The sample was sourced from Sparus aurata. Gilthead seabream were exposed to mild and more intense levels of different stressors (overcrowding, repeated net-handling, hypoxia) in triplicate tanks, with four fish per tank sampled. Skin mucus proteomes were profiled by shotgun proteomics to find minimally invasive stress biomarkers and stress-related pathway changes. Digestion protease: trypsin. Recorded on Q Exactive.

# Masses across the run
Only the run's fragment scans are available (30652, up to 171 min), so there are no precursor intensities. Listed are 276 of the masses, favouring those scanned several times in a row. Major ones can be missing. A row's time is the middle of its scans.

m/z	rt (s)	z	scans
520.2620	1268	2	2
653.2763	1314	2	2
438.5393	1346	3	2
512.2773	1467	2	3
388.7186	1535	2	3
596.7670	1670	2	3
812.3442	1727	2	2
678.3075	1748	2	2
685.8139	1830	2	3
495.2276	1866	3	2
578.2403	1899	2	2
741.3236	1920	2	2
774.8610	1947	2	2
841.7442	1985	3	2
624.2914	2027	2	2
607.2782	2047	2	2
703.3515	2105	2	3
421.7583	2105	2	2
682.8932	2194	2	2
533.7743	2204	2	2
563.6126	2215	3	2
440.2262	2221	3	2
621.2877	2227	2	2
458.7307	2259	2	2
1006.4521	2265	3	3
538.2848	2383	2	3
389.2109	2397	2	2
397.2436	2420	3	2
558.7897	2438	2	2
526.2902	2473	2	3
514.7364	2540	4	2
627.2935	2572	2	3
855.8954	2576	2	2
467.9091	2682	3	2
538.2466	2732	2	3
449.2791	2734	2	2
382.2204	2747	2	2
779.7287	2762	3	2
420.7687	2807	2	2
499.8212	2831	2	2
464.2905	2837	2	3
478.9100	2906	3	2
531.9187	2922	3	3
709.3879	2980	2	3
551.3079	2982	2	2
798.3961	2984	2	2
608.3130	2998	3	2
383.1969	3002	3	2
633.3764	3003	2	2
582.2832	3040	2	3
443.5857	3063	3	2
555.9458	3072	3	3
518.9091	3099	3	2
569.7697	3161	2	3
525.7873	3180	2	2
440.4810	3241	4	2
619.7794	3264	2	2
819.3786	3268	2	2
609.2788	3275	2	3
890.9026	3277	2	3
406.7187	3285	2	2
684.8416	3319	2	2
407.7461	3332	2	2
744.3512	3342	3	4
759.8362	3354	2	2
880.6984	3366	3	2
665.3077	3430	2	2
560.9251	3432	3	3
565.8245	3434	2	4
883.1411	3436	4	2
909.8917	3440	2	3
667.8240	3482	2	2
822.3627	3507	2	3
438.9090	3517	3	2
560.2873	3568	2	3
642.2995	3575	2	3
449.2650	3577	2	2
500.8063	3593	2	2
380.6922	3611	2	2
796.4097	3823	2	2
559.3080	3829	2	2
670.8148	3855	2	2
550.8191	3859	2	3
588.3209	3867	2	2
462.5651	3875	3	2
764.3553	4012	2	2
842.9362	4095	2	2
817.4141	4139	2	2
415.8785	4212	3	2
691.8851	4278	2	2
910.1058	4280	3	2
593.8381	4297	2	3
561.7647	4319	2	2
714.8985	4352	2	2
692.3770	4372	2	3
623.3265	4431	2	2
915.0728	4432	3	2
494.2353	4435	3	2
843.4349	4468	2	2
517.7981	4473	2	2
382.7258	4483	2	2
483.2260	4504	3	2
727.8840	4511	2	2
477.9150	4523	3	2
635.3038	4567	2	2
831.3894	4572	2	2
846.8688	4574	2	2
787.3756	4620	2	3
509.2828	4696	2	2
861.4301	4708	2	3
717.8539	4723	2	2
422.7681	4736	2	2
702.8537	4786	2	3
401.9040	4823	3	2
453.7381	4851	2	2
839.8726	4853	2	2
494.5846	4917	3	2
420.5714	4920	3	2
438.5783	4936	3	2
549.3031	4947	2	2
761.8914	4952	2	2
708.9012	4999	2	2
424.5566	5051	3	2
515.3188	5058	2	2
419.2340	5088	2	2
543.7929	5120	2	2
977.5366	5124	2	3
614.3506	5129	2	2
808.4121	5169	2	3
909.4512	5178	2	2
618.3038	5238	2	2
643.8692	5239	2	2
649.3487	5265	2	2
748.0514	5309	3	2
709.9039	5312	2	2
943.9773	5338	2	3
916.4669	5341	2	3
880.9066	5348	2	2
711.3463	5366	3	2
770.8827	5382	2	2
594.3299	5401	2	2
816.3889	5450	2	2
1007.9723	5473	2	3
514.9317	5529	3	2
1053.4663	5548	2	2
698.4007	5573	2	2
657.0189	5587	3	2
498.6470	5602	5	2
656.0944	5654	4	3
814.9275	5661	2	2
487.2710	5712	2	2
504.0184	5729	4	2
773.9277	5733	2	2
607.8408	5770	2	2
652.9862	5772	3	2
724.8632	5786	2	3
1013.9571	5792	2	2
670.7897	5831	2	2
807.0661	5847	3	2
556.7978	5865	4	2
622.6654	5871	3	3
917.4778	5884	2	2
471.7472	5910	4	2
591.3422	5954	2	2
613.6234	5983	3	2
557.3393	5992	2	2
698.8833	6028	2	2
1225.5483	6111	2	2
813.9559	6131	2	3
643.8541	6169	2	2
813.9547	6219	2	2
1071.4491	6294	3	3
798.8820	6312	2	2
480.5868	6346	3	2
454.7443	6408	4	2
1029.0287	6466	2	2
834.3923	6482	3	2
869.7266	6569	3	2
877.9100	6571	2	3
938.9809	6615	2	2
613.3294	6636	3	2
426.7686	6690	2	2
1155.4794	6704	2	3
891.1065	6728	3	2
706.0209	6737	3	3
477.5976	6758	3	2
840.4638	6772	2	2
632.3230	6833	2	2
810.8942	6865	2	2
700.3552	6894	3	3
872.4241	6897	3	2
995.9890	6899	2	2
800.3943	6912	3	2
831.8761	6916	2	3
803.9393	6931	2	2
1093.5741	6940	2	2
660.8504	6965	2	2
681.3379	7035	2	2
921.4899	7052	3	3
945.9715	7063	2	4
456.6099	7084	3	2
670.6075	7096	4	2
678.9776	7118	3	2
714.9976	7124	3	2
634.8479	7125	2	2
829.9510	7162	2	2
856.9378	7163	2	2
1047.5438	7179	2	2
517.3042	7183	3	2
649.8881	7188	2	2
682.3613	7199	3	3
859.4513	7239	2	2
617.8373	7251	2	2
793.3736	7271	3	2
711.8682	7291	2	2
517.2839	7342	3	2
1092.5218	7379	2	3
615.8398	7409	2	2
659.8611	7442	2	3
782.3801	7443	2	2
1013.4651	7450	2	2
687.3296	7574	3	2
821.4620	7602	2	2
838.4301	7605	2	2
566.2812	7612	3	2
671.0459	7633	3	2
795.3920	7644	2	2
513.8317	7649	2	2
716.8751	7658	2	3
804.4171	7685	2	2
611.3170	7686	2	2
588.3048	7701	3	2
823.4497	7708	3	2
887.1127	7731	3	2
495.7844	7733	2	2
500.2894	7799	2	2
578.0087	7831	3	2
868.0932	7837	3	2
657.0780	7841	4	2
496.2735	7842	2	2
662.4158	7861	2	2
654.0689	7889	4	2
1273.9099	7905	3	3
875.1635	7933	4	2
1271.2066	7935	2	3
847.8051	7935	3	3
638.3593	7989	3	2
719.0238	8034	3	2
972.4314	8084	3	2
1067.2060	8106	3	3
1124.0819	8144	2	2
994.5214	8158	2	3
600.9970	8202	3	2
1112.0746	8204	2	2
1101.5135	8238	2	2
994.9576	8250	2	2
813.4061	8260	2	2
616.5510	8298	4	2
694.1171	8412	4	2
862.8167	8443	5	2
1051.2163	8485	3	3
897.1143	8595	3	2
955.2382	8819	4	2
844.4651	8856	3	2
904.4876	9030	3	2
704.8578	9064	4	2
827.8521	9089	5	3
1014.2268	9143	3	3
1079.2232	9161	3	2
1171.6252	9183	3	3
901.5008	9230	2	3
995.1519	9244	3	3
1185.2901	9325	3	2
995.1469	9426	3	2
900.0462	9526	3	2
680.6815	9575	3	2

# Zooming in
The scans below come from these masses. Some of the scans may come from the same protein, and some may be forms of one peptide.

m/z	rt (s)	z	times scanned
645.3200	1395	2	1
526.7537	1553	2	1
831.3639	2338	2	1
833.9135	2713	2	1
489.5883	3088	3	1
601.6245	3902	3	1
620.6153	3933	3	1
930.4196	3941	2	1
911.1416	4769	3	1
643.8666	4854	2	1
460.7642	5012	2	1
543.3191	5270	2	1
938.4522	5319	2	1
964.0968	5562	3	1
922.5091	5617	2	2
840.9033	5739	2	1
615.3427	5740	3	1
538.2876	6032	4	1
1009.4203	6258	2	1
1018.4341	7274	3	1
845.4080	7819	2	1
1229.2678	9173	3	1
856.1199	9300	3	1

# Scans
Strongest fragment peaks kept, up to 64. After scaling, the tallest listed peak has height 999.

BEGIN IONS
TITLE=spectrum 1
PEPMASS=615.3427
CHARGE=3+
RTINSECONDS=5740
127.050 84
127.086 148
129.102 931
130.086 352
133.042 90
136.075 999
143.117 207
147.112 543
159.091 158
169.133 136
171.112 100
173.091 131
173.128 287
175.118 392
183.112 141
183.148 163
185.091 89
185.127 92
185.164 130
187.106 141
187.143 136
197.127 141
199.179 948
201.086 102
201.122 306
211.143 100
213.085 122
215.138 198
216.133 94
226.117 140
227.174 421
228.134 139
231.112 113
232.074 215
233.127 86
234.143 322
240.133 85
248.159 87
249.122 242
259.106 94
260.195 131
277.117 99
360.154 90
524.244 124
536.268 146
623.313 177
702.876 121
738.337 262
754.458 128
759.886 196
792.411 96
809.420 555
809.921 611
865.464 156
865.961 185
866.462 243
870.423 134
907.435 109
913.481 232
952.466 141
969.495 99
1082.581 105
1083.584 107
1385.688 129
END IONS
Labelled peaks: 199.179 = a2 | 129.102 = y1-H2O | 809.921 = y14^2 isotope | 809.420 = y14^2 | 147.112 = y1 | 227.174 = b2 | 130.086 = y1-NH3 | 234.143 = y2 | 866.462 = y15^2 isotope | 759.886 = y13^2 | 865.961 = y15^2 | 536.268 = y5 | 216.133 = y2-H2O
Candidates, best first:
1. IIVDELRQEVISTNSK (prob. 0.90)
From: Small ribosomal subunit protein RACK1 (RACK1, A0A671VDH3)

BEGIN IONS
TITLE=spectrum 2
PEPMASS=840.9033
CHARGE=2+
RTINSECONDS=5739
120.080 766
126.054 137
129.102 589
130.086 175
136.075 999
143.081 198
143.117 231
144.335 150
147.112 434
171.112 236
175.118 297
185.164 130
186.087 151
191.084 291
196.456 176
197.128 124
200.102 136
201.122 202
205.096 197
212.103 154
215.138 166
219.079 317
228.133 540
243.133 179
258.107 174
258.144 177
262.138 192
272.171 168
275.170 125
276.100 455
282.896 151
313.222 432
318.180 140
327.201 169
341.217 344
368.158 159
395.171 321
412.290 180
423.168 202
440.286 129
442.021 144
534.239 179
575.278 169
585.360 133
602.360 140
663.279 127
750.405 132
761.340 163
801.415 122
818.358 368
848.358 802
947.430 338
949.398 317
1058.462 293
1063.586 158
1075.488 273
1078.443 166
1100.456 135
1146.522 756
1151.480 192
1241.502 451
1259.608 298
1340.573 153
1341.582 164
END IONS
Labelled peaks: 136.075 = imm(Y) | 129.102 = y1-H2O | 228.133 = b3 | 1241.502 = y11 | 147.112 = y1 | 313.222 = a4 | 818.358 = y8 | 341.217 = b4 | 949.398 = y9 | 171.112 = b2 | 143.117 = a2 | 412.290 = a5 | 258.144 = y2-NH3 | 130.086 = y1-NH3 | 575.278 = y5 | 1078.443 = y10 | 1341.582 = y12 isotope | 761.340 = y7 | 1340.573 = y12 | 440.286 = b5 | 275.170 = y2
Candidates, best first:
1. GLGLVYEMGGEGDQQK (prob. 0.90)
From: Ecm29 proteasome adaptor and scaffold (ECPAS, A0A671YKB3)

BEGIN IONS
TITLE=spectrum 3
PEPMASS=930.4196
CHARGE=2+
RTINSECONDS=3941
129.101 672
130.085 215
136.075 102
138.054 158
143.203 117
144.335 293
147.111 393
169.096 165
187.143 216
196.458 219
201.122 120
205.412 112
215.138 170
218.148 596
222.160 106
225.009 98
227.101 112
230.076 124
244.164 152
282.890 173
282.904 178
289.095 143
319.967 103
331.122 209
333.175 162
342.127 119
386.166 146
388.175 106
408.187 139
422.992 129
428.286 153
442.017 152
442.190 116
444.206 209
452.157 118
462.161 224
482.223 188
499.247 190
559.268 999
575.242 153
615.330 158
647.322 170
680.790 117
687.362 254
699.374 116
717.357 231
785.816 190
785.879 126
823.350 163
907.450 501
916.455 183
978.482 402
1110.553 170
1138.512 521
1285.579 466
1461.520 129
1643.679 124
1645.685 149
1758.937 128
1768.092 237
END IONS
Labelled peaks: 559.268 = y5 | 129.101 = y1-H2O | 218.148 = y2 | 1138.512 = y10 | 907.450 = y8 | 1285.579 = y11 | 978.482 = y9 | 147.111 = y1 | 687.362 = y6 | 462.161 = TDNM internal | 187.143 = a2 | 130.085 = y1-NH3 | 444.206 = b4 | 331.122 = TDN internal | 215.138 = b2 | 823.350 = y14^2 | 333.175 = y3 | 575.242 = b5 | 1645.685 = y14 | 289.095 = C(+57.02)AG internal | 230.076 = DN internal | 201.122 = y2-NH3 | 342.127 = PED internal | 452.157 = C(+57.02)AGY internal | 227.101 = PE internal | 136.075 = imm(Y)
Candidates, best first:
1. ITDNMFC(+57.02)AGYKPEDAK (prob. 0.99)
From: Prothrombin (f2, A0A671UFW5)

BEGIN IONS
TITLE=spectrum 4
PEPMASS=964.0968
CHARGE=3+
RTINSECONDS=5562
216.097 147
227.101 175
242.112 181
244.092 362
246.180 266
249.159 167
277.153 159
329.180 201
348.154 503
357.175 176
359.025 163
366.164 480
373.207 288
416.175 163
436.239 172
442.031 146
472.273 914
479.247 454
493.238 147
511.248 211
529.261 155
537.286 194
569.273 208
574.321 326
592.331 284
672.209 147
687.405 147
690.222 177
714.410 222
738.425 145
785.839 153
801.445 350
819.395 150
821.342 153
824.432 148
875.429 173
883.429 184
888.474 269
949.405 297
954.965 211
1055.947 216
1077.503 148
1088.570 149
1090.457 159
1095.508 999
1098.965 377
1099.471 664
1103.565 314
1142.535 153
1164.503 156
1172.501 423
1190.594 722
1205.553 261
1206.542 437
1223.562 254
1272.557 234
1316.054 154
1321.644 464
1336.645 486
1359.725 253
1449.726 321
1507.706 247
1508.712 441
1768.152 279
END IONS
Labelled peaks: 472.273 = y4 | 1190.594 = y12 | 1099.471 = y20^2 isotope | 1321.644 = y13 | 1508.712 = y14 isotope | 1172.501 = y21^2 | 1098.965 = y20^2 | 801.445 = y8 | 1103.565 = y11 | 888.474 = y9 | 246.180 = y2 | 1507.706 = y14 | 1272.557 = y23^2 | 714.410 = y7 | 242.112 = b3-H2O | 416.175 = b5-H2O | 1090.457 = y20-NH3^2 | 529.261 = b6-H2O
Candidates, best first:
1. ATSSSLFSDDEDQWMSSQSSGGKPEVK (prob. 0.99)
From: WASH complex subunit 2-like (washc2c, A0A671YUX0)

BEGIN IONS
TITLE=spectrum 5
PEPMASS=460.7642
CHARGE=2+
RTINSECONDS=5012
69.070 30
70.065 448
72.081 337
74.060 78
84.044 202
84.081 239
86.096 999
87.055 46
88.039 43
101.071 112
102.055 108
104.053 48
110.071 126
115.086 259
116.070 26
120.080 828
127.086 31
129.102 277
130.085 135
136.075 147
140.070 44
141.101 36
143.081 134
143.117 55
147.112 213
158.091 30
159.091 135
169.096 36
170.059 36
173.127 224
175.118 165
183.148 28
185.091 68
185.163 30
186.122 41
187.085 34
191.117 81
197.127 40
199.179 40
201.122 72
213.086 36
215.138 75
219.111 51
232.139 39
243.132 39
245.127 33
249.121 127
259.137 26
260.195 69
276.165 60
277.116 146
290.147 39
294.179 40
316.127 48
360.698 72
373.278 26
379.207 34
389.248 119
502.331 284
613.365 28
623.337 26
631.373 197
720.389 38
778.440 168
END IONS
Labelled peaks: 86.096 = imm(L/I) | 120.080 = imm(F) | 502.331 = y4 | 115.086 = a2 | 84.044 = imm(E-H2O) | 631.373 = y5 | 778.440 = y6 | 175.118 = y1 | 277.116 = FE internal | 143.081 = b2 | 249.121 = FE-CO internal | 389.248 = y3 | 102.055 = imm(E) | 191.117 = AF-CO internal | 74.060 = imm(T) | 215.138 = LT internal | 276.165 = y2 | 219.111 = AF internal | 197.127 = LT-H2O internal | 243.132 = EL internal | 290.147 = b3 | 158.091 = y1-NH3 | 613.365 = y5-H2O | 259.137 = y2-NH3
Candidates, best first:
1. AAFELLTR (prob. 0.99)
From: Si:dkey-34d22.2 (rab42b, A0A671WKE2)

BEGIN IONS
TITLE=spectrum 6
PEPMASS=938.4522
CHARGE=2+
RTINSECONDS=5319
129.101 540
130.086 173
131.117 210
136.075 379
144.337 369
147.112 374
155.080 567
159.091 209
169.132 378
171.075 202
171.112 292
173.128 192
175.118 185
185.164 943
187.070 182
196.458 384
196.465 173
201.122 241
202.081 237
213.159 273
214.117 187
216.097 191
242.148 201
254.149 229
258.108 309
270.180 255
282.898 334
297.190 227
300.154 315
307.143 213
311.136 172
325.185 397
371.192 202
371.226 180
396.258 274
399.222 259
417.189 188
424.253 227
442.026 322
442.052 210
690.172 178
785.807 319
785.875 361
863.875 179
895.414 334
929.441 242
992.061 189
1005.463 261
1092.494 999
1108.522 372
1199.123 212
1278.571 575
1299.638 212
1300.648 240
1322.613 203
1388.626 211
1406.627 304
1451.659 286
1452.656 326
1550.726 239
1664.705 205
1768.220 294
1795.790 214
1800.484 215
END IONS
Labelled peaks: 1092.494 = y9 | 185.164 = a2 | 1278.571 = y10 | 129.101 = y1-H2O | 147.112 = y1 | 300.154 = IGE internal | 258.108 = GEA internal | 1406.627 = y11 | 213.159 = b2 | 1005.463 = y8 | 399.222 = b4 | 270.180 = b3 | 929.441 = p-H2O^2 | 307.143 = y2 | 1388.626 = y11-H2O | 159.091 = imm(W) | 371.192 = EQL internal | 417.189 = y3-H2O | 371.226 = a4 | 130.086 = y1-NH3
Candidates, best first:
1. VIGEAQWSAEQLEQC(+57.02)K (prob. 0.99)
From: Ecm29 proteasome adaptor and scaffold (ECPAS, A0A671YKB3)

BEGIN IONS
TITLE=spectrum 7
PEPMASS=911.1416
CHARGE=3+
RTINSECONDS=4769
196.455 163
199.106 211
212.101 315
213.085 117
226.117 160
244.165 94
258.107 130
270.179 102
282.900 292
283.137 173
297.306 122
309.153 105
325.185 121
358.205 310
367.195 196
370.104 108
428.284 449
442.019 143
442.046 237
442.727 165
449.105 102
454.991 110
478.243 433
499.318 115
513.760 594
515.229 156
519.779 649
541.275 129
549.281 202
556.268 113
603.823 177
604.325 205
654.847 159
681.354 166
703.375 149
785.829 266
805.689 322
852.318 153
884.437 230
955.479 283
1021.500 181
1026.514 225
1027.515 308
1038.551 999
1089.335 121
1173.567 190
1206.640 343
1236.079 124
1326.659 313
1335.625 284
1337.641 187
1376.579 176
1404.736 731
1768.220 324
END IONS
Labelled peaks: 1038.551 = y10 | 1404.736 = y14 | 519.779 = y10^2 | 513.760 = b11^2 | 478.243 = b10^2 | 1206.640 = y12 | 212.101 = PN internal | 1326.659 = b15 | 358.205 = y3 | 1027.515 = b23-H2O^2 | 955.479 = b10 | 884.437 = b9 | 1026.514 = b11 | 199.106 = PT internal | 604.325 = y12^2 isotope | 549.281 = b12^2 | 367.195 = APTP internal | 603.823 = y12^2 | 283.137 = PQG internal | 442.727 = b9^2 | 226.117 = PQ internal
Candidates, best first:
1. KGALEAANEAAAASAPTPAPPQGSLTPNK as its M+1 isotope (prob. 0.90)
From: Proline rich coiled-coil 2C (PRRC2C, A0A671UYW5)

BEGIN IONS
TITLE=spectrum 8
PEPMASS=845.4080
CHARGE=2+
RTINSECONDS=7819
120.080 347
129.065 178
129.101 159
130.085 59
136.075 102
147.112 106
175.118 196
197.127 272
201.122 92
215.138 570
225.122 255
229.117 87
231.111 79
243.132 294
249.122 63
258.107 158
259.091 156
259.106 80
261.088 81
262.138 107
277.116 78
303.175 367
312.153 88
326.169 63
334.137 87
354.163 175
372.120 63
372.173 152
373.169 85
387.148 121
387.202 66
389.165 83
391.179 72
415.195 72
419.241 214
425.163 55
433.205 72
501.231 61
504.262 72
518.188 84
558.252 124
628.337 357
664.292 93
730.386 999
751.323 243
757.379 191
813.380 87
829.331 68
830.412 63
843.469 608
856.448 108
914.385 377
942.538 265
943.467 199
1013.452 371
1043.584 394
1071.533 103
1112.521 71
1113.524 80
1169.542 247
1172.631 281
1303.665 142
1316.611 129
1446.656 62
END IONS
Labelled peaks: 730.386 = y6 | 843.469 = y7 | 1043.584 = y9 | 1172.631 = y10 | 942.538 = y8 | 419.241 = y3 | 175.118 = y1 | 129.065 = b2 | 258.107 = b3 | 1303.665 = y11 | 387.148 = b4 | 312.153 = PVD internal | 518.188 = b5 | 829.331 = b8-H2O
Candidates, best first:
1. GAEEMETVIPVDIMR (prob. 0.90)
From: protein deglycase (PARK7, A0A671VZE2)

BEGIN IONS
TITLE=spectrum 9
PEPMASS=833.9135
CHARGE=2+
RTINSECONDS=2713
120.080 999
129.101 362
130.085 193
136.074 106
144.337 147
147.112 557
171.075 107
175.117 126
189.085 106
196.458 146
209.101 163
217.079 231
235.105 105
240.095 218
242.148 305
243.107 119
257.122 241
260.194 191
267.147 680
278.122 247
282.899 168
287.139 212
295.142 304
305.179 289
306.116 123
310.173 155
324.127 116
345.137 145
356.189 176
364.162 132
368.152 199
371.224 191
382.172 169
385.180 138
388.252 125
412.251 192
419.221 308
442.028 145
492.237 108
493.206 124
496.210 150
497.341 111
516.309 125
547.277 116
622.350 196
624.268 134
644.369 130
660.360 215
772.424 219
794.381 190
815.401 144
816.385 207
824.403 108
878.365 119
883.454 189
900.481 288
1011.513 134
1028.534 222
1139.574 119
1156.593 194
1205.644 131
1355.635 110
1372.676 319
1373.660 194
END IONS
Labelled peaks: 120.080 = imm(F) | 267.147 = a2 | 147.112 = y1 | 129.101 = y1-H2O | 1372.676 = y11 | 242.148 = QL internal | 295.142 = b2 | 900.481 = y7 | 257.122 = QQ internal | 217.079 = SE internal | 1028.534 = y8 | 772.424 = y6 | 1156.593 = y9 | 130.085 = y1-NH3 | 260.194 = y2 | 371.224 = y3-NH3 | 883.454 = y7-NH3 | 382.172 = b3 | 345.137 = SEQ internal | 385.180 = QQQ internal | 1011.513 = y8-NH3 | 364.162 = b3-H2O | 644.369 = y5 | 516.309 = y4 | 388.252 = y3 | 493.206 = b4-H2O | 1139.574 = y9-NH3 | 878.365 = b7-NH3 | 1355.635 = y11-NH3 | 189.085 = SE-CO internal | 235.105 = FS internal
Candidates, best first:
1. FFSEQQQQQQQLK (prob. 0.99)
From: Proline rich coiled-coil 2C (PRRC2C, A0A671UYW5)

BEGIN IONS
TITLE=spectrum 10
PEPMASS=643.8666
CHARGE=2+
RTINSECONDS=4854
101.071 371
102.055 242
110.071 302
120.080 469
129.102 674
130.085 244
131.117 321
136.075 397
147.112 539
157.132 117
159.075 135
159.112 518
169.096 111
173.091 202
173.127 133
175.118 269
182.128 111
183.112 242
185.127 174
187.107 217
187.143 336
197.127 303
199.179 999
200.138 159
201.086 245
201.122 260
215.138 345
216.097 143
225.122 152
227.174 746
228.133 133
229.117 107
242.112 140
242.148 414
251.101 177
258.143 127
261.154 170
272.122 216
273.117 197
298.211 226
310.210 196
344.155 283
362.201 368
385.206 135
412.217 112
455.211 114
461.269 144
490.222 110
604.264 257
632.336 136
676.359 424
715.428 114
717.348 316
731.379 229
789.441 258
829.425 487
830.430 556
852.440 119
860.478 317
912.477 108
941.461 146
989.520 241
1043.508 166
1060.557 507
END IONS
Labelled peaks: 199.179 = a2 | 227.174 = b2 | 129.102 = y1-H2O | 147.112 = y1 | 1060.557 = y10 | 676.359 = y6 | 101.071 = imm(Q) | 362.201 = y3 | 860.478 = y8 | 789.441 = y7 | 130.085 = y1-NH3 | 102.055 = imm(E) | 989.520 = y9 | 298.211 = b3 | 272.122 = AEA internal | 461.269 = y4 | 385.206 = LAEA internal | 258.143 = y2-NH3
Candidates, best first:
1. LLAEALSQVSQK (prob. 0.99)
From: Protein kinase C (PRKCD, A0A671V8W0)

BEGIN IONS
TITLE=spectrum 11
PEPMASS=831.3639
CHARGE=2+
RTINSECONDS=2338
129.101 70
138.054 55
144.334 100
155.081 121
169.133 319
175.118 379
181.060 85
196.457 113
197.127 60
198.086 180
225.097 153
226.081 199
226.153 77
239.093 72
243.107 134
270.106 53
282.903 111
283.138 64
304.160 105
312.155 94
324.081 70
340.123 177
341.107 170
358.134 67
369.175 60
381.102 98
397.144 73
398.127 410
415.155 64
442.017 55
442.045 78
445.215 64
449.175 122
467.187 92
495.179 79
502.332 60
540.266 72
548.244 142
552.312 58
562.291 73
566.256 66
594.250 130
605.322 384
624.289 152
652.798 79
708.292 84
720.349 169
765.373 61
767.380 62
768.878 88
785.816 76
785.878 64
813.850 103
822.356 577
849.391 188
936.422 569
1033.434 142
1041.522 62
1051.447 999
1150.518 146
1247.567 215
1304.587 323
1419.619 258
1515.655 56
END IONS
Labelled peaks: 1051.447 = y9 | 822.356 = p-H2O^2 | 936.422 = y8 | 398.127 = b4-NH3 | 605.322 = y5 | 175.118 = y1 | 1304.587 = y12 | 169.133 = PV-CO internal | 1419.619 = y13 | 1247.567 = y11 | 226.081 = b2-NH3 | 849.391 = y7 | 340.123 = b3-H2O | 341.107 = b3-NH3 | 720.349 = y6 | 225.097 = b2-H2O | 624.289 = y11^2 | 1150.518 = y10 | 1033.434 = y9-H2O | 243.107 = b2 | 594.250 = b6-NH3 | 155.081 = GP internal | 304.160 = y2 | 312.155 = PVD internal | 708.292 = b7-H2O | 495.179 = b5-NH3 | 652.798 = y12^2 | 397.144 = b4-H2O | 358.134 = b3 | 415.155 = b4 | 369.175 = DGPV internal | 197.127 = PV internal | 1515.655 = y14-H2O | 270.106 = DGP internal
Candidates, best first:
1. QNDGPVDSEDSTLER (prob. 0.99)
From: Early endosome antigen 1 (EEA1, A0A671X967)

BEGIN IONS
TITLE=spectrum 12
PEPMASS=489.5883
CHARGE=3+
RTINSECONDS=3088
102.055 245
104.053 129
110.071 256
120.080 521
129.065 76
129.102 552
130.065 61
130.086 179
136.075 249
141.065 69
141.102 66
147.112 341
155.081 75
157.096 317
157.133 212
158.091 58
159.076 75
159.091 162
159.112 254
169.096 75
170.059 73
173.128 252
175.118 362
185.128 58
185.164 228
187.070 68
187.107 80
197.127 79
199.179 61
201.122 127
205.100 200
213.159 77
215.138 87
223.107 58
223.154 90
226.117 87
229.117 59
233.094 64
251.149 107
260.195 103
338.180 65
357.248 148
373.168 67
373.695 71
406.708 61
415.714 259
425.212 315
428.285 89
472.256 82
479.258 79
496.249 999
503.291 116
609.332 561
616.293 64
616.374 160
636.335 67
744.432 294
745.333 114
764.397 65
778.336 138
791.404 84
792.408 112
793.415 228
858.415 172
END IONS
Labelled peaks: 496.249 = y4 | 609.332 = y5 | 175.118 = y1 | 425.212 = y3 | 136.075 = imm(Y) | 102.055 = imm(E) | 858.415 = b7 | 745.333 = b6 | 226.117 = b2-H2O | 373.168 = b6^2 | 338.180 = y2 | 616.293 = b5 | 158.091 = y1-NH3
Candidates, best first:
1. DKKEDELLASYR (prob. 0.98)
From: Prothrombin (f2, A0A671UFW5)

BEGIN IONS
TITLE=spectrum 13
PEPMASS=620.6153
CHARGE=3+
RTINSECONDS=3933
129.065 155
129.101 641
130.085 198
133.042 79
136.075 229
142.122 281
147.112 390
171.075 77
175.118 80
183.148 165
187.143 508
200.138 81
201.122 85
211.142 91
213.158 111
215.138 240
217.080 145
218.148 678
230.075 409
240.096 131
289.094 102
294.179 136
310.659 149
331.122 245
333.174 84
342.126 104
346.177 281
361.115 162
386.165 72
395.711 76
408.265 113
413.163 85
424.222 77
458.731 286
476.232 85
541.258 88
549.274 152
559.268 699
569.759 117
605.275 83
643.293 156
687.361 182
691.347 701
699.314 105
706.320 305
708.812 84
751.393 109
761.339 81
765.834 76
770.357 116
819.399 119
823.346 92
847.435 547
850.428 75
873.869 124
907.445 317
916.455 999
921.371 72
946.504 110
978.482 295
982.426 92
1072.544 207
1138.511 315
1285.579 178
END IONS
The same neutral mass as scan 3, at another charge and at about the same time. Recurring here: that scan's y3, y5, y6, y8, y9, y10, y11 and y14^2.
Labelled peaks: 559.268 = y5 | 218.148 = y2 | 129.101 = y1-H2O | 187.143 = a2 | 147.112 = y1 | 907.445 = y8 | 1138.511 = y10 | 978.482 = y9 | 331.122 = TDN internal | 215.138 = b2 | 136.075 = imm(Y) | 130.085 = y1-NH3 | 687.361 = y6 | 1285.579 = y11 | 361.115 = DNM internal | 643.293 = y11^2 | 873.869 = y15^2 | 569.759 = y10^2 | 342.126 = PED internal | 289.094 = C(+57.02)AG internal | 823.346 = y14^2 | 541.258 = y5-H2O | 413.163 = PEDA internal | 201.122 = y2-NH3 | 333.174 = y3 | 708.812 = y12^2 | 200.138 = y2-H2O | 133.042 = imm(C(cam)) | 765.834 = y13^2 | 850.428 = y7
Candidates, best first:
1. ITDNMFC(+57.02)AGYKPEDAK (prob. 0.99)
From: Prothrombin (f2, A0A671UFW5)

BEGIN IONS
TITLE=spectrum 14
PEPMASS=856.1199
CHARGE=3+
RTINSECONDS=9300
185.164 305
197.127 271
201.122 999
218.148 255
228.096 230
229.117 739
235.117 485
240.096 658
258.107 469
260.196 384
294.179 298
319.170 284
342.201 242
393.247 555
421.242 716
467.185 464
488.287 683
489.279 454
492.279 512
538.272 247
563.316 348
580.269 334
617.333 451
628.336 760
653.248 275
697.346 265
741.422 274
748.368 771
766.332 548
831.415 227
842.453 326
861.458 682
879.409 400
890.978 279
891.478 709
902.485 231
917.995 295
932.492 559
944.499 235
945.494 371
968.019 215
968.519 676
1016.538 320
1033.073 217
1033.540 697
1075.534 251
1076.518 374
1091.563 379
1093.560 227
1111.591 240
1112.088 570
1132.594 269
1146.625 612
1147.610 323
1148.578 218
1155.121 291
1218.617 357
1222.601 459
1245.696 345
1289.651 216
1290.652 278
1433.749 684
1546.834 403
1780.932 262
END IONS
Labelled peaks: 748.368 = y7 | 1033.540 = y10 | 1433.749 = y14 | 861.458 = y8 | 240.096 = b2-H2O | 1146.625 = y11 | 932.492 = y9 | 258.107 = b2 | 489.279 = y5 | 617.333 = y6 | 1546.834 = y15 | 1245.696 = y12 | 842.453 = y16^2 | 1155.121 = y23^2 | 319.170 = y3 | 890.978 = y17^2 | 697.346 = b7-H2O | 1780.932 = y17
Candidates, best first:
1. EQTGSLVAPHLGMVLTALMQGLSGR (prob. 0.99)
From: Ecm29 proteasome adaptor and scaffold (ECPAS, A0A671YKB3)

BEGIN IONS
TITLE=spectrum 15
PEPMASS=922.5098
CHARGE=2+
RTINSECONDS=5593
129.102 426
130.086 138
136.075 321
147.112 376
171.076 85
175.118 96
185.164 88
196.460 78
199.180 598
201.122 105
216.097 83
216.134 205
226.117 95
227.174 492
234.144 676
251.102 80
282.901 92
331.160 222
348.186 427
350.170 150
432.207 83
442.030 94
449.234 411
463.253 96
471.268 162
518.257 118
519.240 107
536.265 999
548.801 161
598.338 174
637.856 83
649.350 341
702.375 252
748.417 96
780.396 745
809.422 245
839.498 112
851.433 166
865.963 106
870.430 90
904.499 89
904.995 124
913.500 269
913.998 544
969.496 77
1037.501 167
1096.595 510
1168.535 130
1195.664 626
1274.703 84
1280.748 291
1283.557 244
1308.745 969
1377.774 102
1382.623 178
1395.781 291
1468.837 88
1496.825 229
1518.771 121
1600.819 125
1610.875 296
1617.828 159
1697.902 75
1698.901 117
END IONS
Same neutral mass as scan 1, in a different charge state, but 2 min earlier. Shared peaks include scan 1's b2, y1, y2, y5, y14^2 and y15^2.
Labelled peaks: 536.265 = y5 | 1308.745 = b11 | 234.144 = y2 | 1195.664 = b10 | 199.180 = a2 | 913.998 = p-NH3^2 | 1096.595 = b9 | 227.174 = b2 | 348.186 = y3 | 129.102 = y1-H2O | 449.234 = y4 | 147.112 = y1 | 649.350 = y6 | 1610.875 = b14 | 1280.748 = a11 | 1395.781 = b12 | 913.500 = p-H2O^2 | 702.375 = y12^2 | 809.422 = y14^2 | 1496.825 = b13 | 331.160 = y3-NH3 | 216.134 = y2-H2O | 598.338 = b10^2 | 548.801 = b9^2 | 1617.828 = y14 | 130.086 = y1-NH3 | 1600.819 = y14-NH3 | 1518.771 = y13 | 518.257 = y5-H2O | 1698.901 = b15 isotope | 839.498 = b7 | 519.240 = y5-NH3 | 865.963 = y15^2 | 201.122 = IS internal | 1377.774 = b12-H2O | 748.417 = y7 | 1468.837 = a13 | 1274.703 = y11 | 432.207 = y4-NH3 | 216.097 = TN internal | 637.856 = y11^2 | 1697.902 = b15
Candidates, best first:
1. IIVDELRQEVISTNSK (prob. 0.99)
From: Small ribosomal subunit protein RACK1 (RACK1, A0A671VDH3)

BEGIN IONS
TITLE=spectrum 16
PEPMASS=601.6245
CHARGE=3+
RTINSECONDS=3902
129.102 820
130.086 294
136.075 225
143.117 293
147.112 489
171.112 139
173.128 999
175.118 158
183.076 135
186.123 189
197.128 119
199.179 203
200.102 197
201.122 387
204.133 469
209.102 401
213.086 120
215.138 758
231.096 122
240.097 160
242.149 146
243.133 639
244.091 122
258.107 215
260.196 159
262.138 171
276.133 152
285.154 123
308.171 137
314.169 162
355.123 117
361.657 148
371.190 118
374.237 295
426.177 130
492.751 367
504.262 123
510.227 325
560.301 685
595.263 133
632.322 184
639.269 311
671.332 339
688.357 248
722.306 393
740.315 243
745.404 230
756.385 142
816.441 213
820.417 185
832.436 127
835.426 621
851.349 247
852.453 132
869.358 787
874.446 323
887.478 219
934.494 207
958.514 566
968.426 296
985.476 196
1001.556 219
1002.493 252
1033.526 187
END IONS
Labelled peaks: 129.102 = y1-H2O | 869.358 = b8 | 560.301 = y6 | 835.426 = y8 | 147.112 = y1 | 204.133 = y2 | 209.102 = b2 | 722.306 = b7-H2O | 671.332 = y7-NH3 | 510.227 = b5 | 639.269 = b6 | 968.426 = b9 | 374.237 = y4 | 130.086 = y1-NH3 | 688.357 = y7 | 851.349 = b8-H2O | 740.315 = b7 | 934.494 = y9 | 186.123 = y2-H2O | 361.657 = b7-H2O^2 | 308.171 = b3 | 426.177 = b8-H2O^2 | 244.091 = GEG internal
Candidates, best first:
1. HAVSDETEVFQGEGLGK (prob. 0.99)
From: Ecm29 proteasome adaptor and scaffold (ECPAS, A0A671YKB3)

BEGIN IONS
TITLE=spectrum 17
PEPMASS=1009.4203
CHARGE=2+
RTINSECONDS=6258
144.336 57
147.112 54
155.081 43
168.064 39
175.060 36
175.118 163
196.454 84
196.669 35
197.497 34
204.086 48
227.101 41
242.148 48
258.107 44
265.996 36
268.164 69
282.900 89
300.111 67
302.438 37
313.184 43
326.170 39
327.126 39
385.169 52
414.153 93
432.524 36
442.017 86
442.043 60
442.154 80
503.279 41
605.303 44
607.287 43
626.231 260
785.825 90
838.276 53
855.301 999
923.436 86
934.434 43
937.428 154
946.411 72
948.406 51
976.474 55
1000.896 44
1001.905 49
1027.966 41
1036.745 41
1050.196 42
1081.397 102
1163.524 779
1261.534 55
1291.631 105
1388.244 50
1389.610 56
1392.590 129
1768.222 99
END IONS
Labelled peaks: 855.301 = b7 | 1163.524 = y9 | 626.231 = b5 | 175.118 = y1 | 937.428 = y7 | 1392.590 = y11 | 1081.397 = b9 | 414.153 = b3 | 442.154 = PDND internal | 300.111 = b2 | 1261.534 = y10-NH3 | 838.276 = b7-NH3 | 1000.896 = p-NH3^2 | 155.081 = GP internal | 227.101 = PE internal | 327.126 = NPD internal
Candidates, best first:
1. C(+39.99)RNPDNDPEGPWC(+57.02)YVR (prob. 0.40)
2. something else (prob. 0.60)
From: Prothrombin (f2, A0A671UFW5), if the peptide is right

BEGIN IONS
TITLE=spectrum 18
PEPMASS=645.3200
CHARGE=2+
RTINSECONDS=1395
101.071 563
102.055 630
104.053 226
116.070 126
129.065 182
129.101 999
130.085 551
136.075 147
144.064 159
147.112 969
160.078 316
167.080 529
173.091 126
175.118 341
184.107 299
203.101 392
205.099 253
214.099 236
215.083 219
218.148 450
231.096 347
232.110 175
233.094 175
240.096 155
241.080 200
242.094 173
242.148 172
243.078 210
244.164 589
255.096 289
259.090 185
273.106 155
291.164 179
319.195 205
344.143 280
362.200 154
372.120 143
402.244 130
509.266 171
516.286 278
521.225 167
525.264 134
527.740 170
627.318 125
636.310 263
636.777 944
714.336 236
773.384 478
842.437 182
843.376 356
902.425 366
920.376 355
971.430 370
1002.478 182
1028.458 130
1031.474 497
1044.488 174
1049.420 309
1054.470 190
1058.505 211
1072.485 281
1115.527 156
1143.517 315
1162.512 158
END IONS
Labelled peaks: 129.101 = y1-H2O | 147.112 = y1 | 102.055 = imm(E) | 101.071 = imm(Q) | 130.085 = y1-NH3 | 218.148 = y2 | 971.430 = b9 | 843.376 = b8 | 1143.517 = b11 | 1072.485 = b10 | 636.310 = p-H2O^2 | 714.336 = b7 | 319.195 = y3 | 1054.470 = b10-H2O | 1044.488 = a10 | 1115.527 = a11 | 136.075 = imm(Y)
Candidates, best first:
1. LPPAGYDEQTAK (prob. 0.60)
2. something else (prob. 0.40)
From: Vitamin K-dependent gamma-carboxylase (GGCX, A0A671YIK3), if the peptide is right

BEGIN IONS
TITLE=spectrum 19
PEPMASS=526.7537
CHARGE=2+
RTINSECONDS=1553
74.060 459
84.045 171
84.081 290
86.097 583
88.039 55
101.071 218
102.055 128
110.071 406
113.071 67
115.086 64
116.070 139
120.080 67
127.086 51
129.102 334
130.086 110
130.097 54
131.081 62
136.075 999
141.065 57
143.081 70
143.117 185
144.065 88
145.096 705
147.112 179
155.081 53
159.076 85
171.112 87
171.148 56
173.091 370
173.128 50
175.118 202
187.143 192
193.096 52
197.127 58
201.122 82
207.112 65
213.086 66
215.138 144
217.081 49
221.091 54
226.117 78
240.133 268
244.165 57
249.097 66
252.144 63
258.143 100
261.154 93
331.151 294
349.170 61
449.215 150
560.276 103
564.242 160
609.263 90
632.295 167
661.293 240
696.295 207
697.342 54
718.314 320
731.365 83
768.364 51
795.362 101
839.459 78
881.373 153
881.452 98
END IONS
Labelled peaks: 74.060 = imm(T) | 240.133 = b3-H2O | 696.295 = y6 | 175.118 = y1 | 84.045 = imm(E-H2O) | 632.295 = y6-CH4SO | 102.055 = imm(E) | 795.362 = y7 | 258.143 = b3 | 609.263 = y5 | 159.076 = b2 | 731.365 = y7-CH4SO | 131.081 = a2 | 141.065 = b2-H2O
Candidates, best first:
1. GTVVSGTM(+15.99)ER (prob. 0.90)
From: Elongation factor Tu (TUFM, A0A671VS84)

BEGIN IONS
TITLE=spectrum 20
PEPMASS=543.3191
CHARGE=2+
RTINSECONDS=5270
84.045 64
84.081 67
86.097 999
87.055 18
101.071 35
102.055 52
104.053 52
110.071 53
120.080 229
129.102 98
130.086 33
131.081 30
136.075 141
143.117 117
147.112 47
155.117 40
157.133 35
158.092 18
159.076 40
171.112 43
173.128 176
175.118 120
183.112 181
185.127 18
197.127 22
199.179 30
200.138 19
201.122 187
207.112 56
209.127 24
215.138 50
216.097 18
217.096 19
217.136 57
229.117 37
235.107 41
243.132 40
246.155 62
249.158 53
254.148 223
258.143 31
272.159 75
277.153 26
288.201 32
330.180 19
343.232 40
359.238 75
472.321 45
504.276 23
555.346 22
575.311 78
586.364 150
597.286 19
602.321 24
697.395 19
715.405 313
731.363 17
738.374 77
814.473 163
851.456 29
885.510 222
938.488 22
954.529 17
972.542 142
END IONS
Labelled peaks: 86.097 = imm(L/I) | 715.405 = y6 | 254.148 = b3-H2O | 885.510 = y8 | 201.122 = b2 | 183.112 = b2-H2O | 173.128 = a2 | 814.473 = y7 | 586.364 = y5 | 972.542 = y9 | 175.118 = y1 | 143.117 = AV-CO internal | 359.238 = y3 | 272.159 = b3 | 84.045 = imm(E-H2O) | 246.155 = y2 | 102.055 = imm(E) | 472.321 = y4 | 171.112 = AV internal | 159.076 = SA internal | 229.117 = VE internal | 157.133 = LA-CO internal | 258.143 = SAV internal | 131.081 = SA-CO internal | 697.395 = y6-H2O | 597.286 = b6-NH3 | 87.055 = imm(N) | 158.092 = y1-NH3 | 185.127 = LA internal | 954.529 = y9-H2O
Candidates, best first:
1. LSAVENLLAR (prob. 0.99)
From: Ecm29 proteasome adaptor and scaffold (ECPAS, A0A671YKB3)

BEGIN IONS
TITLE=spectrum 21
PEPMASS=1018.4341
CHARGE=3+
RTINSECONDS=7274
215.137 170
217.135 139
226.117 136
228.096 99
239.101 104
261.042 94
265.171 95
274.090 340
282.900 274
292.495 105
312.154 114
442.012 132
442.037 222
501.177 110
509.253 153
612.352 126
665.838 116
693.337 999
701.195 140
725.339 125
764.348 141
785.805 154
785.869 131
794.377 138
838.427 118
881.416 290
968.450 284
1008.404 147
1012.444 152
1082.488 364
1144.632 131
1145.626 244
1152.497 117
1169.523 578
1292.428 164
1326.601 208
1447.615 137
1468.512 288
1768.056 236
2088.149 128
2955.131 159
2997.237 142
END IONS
Labelled peaks: 693.337 = y7 | 1169.523 = y12 | 1082.488 = y11 | 881.416 = y9 | 1468.512 = b13 | 968.450 = y10 | 509.253 = y5 | 764.348 = b7 | 794.377 = y8 | 1152.497 = y12-NH3 | 228.096 = b3-H2O
Candidates, best first:
1. ASSFLEEDDDDEDIFGVSNSSTPSSTSSK (prob. 0.90)
From: WASH complex subunit 2-like (washc2c, A0A671YUX0)

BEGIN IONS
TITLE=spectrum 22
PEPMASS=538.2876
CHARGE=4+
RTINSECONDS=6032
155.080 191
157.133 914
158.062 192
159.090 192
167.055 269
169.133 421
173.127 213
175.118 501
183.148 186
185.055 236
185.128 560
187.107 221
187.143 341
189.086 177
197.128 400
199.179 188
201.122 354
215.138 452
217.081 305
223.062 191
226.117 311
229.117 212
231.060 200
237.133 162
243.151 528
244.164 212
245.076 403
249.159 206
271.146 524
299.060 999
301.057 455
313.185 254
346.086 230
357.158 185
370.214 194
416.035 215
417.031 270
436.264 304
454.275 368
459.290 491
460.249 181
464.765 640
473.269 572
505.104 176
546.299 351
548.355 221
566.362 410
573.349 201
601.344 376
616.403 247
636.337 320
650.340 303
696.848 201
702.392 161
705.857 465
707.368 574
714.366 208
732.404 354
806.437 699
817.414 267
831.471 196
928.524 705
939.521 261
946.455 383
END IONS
Labelled peaks: 928.524 = y8 | 464.765 = y8^2 | 459.290 = y4 | 946.455 = b8 | 601.344 = b5 | 454.275 = b4 | 732.404 = y6 | 546.299 = y9^2 | 436.264 = b4-H2O | 817.414 = b7 | 313.185 = PSK internal | 573.349 = a5 | 831.471 = y7 | 357.158 = PVC(+57.02) internal | 237.133 = b2-NH3 | 702.392 = b6
Candidates, best first:
1. RPVTFTDEIYPVC(+57.02)LPSKK (prob. 0.99)
From: Prothrombin (f2, A0A671UFW5)

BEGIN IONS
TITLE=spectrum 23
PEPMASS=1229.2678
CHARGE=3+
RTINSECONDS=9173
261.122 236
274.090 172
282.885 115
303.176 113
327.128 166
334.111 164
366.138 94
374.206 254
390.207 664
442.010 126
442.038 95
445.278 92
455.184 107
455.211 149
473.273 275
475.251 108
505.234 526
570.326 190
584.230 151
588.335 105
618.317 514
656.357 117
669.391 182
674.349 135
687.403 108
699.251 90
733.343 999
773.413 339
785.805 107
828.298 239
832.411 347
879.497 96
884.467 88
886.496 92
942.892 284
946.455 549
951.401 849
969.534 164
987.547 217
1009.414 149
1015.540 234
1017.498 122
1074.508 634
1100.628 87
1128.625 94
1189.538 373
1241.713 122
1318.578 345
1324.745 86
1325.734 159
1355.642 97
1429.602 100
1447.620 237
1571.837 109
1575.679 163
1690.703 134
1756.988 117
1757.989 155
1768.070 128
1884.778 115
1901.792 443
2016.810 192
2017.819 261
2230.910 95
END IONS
Labelled peaks: 733.343 = y6 | 951.401 = y17^2 | 390.207 = y3 | 1074.508 = y10 | 946.455 = y8 | 505.234 = y4 | 618.317 = y5 | 1901.792 = y17 | 1189.538 = y11 | 832.411 = y7 | 1318.578 = y12 | 942.892 = y17-NH3^2 | 473.273 = PYLV internal | 2017.819 = y18 isotope | 374.206 = LPY internal | 1447.620 = y13 | 261.122 = PY internal | 987.547 = b9 | 2016.810 = y18 | 570.326 = b5-H2O | 669.391 = b6-H2O | 327.128 = DPN internal | 969.534 = b9-H2O | 1575.679 = y14 | 1325.734 = b12-NH3 | 584.230 = PNDQE internal | 674.349 = PYLVSN internal | 1690.703 = y15 | 1017.498 = y9 | 1884.778 = y17-NH3 | 303.176 = y2 | 475.251 = b4 | 687.403 = b6 | 455.184 = PNDQ internal | 588.335 = b5 | 1429.602 = y13-H2O | 2230.910 = y20 | 1100.628 = b10 | 1324.745 = b12-H2O
Candidates, best first:
1. TLPYLVSNVIELLDVDPNDQEEDGANVDLDSQR (prob. 0.99)
From: Proteasome 26S subunit, ATPase 3 (PSMC3, A0A671U207)

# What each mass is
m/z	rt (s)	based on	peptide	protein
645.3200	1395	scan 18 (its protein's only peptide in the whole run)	LPPAGYDEQTAK (uncertain)	GGCX, if the peptide is right (rests on one peptide)
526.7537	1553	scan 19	GTVVSGTM(+15.99)ER	TUFM
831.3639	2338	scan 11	QNDGPVDSEDSTLER	EEA1
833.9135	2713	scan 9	FFSEQQQQQQQLK	PRRC2C
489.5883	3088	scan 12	DKKEDELLASYR	Prothrombin (A0A671UFW5)
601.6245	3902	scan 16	HAVSDETEVFQGEGLGK	ECPAS
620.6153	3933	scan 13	ITDNMFC(+57.02)AGYKPEDAK	Prothrombin (A0A671UFW5)
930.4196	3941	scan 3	ITDNMFC(+57.02)AGYKPEDAK	Prothrombin (A0A671UFW5)
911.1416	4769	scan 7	KGALEAANEAAAASAPTPAPPQGSLTPNK as its M+1 isotope	PRRC2C
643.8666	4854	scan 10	LLAEALSQVSQK	PRKCD
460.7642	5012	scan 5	AAFELLTR	rab42b
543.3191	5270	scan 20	LSAVENLLAR	ECPAS
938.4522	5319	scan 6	VIGEAQWSAEQLEQC(+57.02)K	ECPAS
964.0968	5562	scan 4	ATSSSLFSDDEDQWMSSQSSGGKPEVK	washc2c
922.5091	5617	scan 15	IIVDELRQEVISTNSK	RACK1
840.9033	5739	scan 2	GLGLVYEMGGEGDQQK	ECPAS
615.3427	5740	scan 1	IIVDELRQEVISTNSK	RACK1
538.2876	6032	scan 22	RPVTFTDEIYPVC(+57.02)LPSKK	Prothrombin (A0A671UFW5)
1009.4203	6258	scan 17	C(+39.99)RNPDNDPEGPWC(+57.02)YVR (only a guess)	Prothrombin (A0A671UFW5), if the peptide is right
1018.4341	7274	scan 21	ASSFLEEDDDDEDIFGVSNSSTPSSTSSK	washc2c
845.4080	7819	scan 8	GAEEMETVIPVDIMR	PARK7
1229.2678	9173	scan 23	TLPYLVSNVIELLDVDPNDQEEDGANVDLDSQR	PSMC3
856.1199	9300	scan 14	EQTGSLVAPHLGMVLTALMQGLSGR	ECPAS

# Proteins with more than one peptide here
- Scans 2, 6, 14, 16 and 20: 5 peptides of Ecm29 proteasome adaptor and scaffold (ECPAS, A0A671YKB3). These scans cover residues 226-241, 834-843, 1004-1019, 1036-1052 and 1554-1578 of its 1847 residues.
- Scans 3, 12, 13 and 22: 3 peptides of Prothrombin (f2, A0A671UFW5). These scans cover residues 356-367, 477-494 and 550-565 of its 633 residues. Scan 17 may belong here too.
- Scans 4 and 21: 2 peptides of WASH complex subunit 2-like (washc2c, A0A671YUX0). These scans cover residues 1970-1996 and 2607-2635 of its 2753 residues.
- Scans 7 and 9: 2 peptides of Proline rich coiled-coil 2C (PRRC2C, A0A671UYW5). These scans cover residues 1598-1626 and 2783-2795 of its 2856 residues.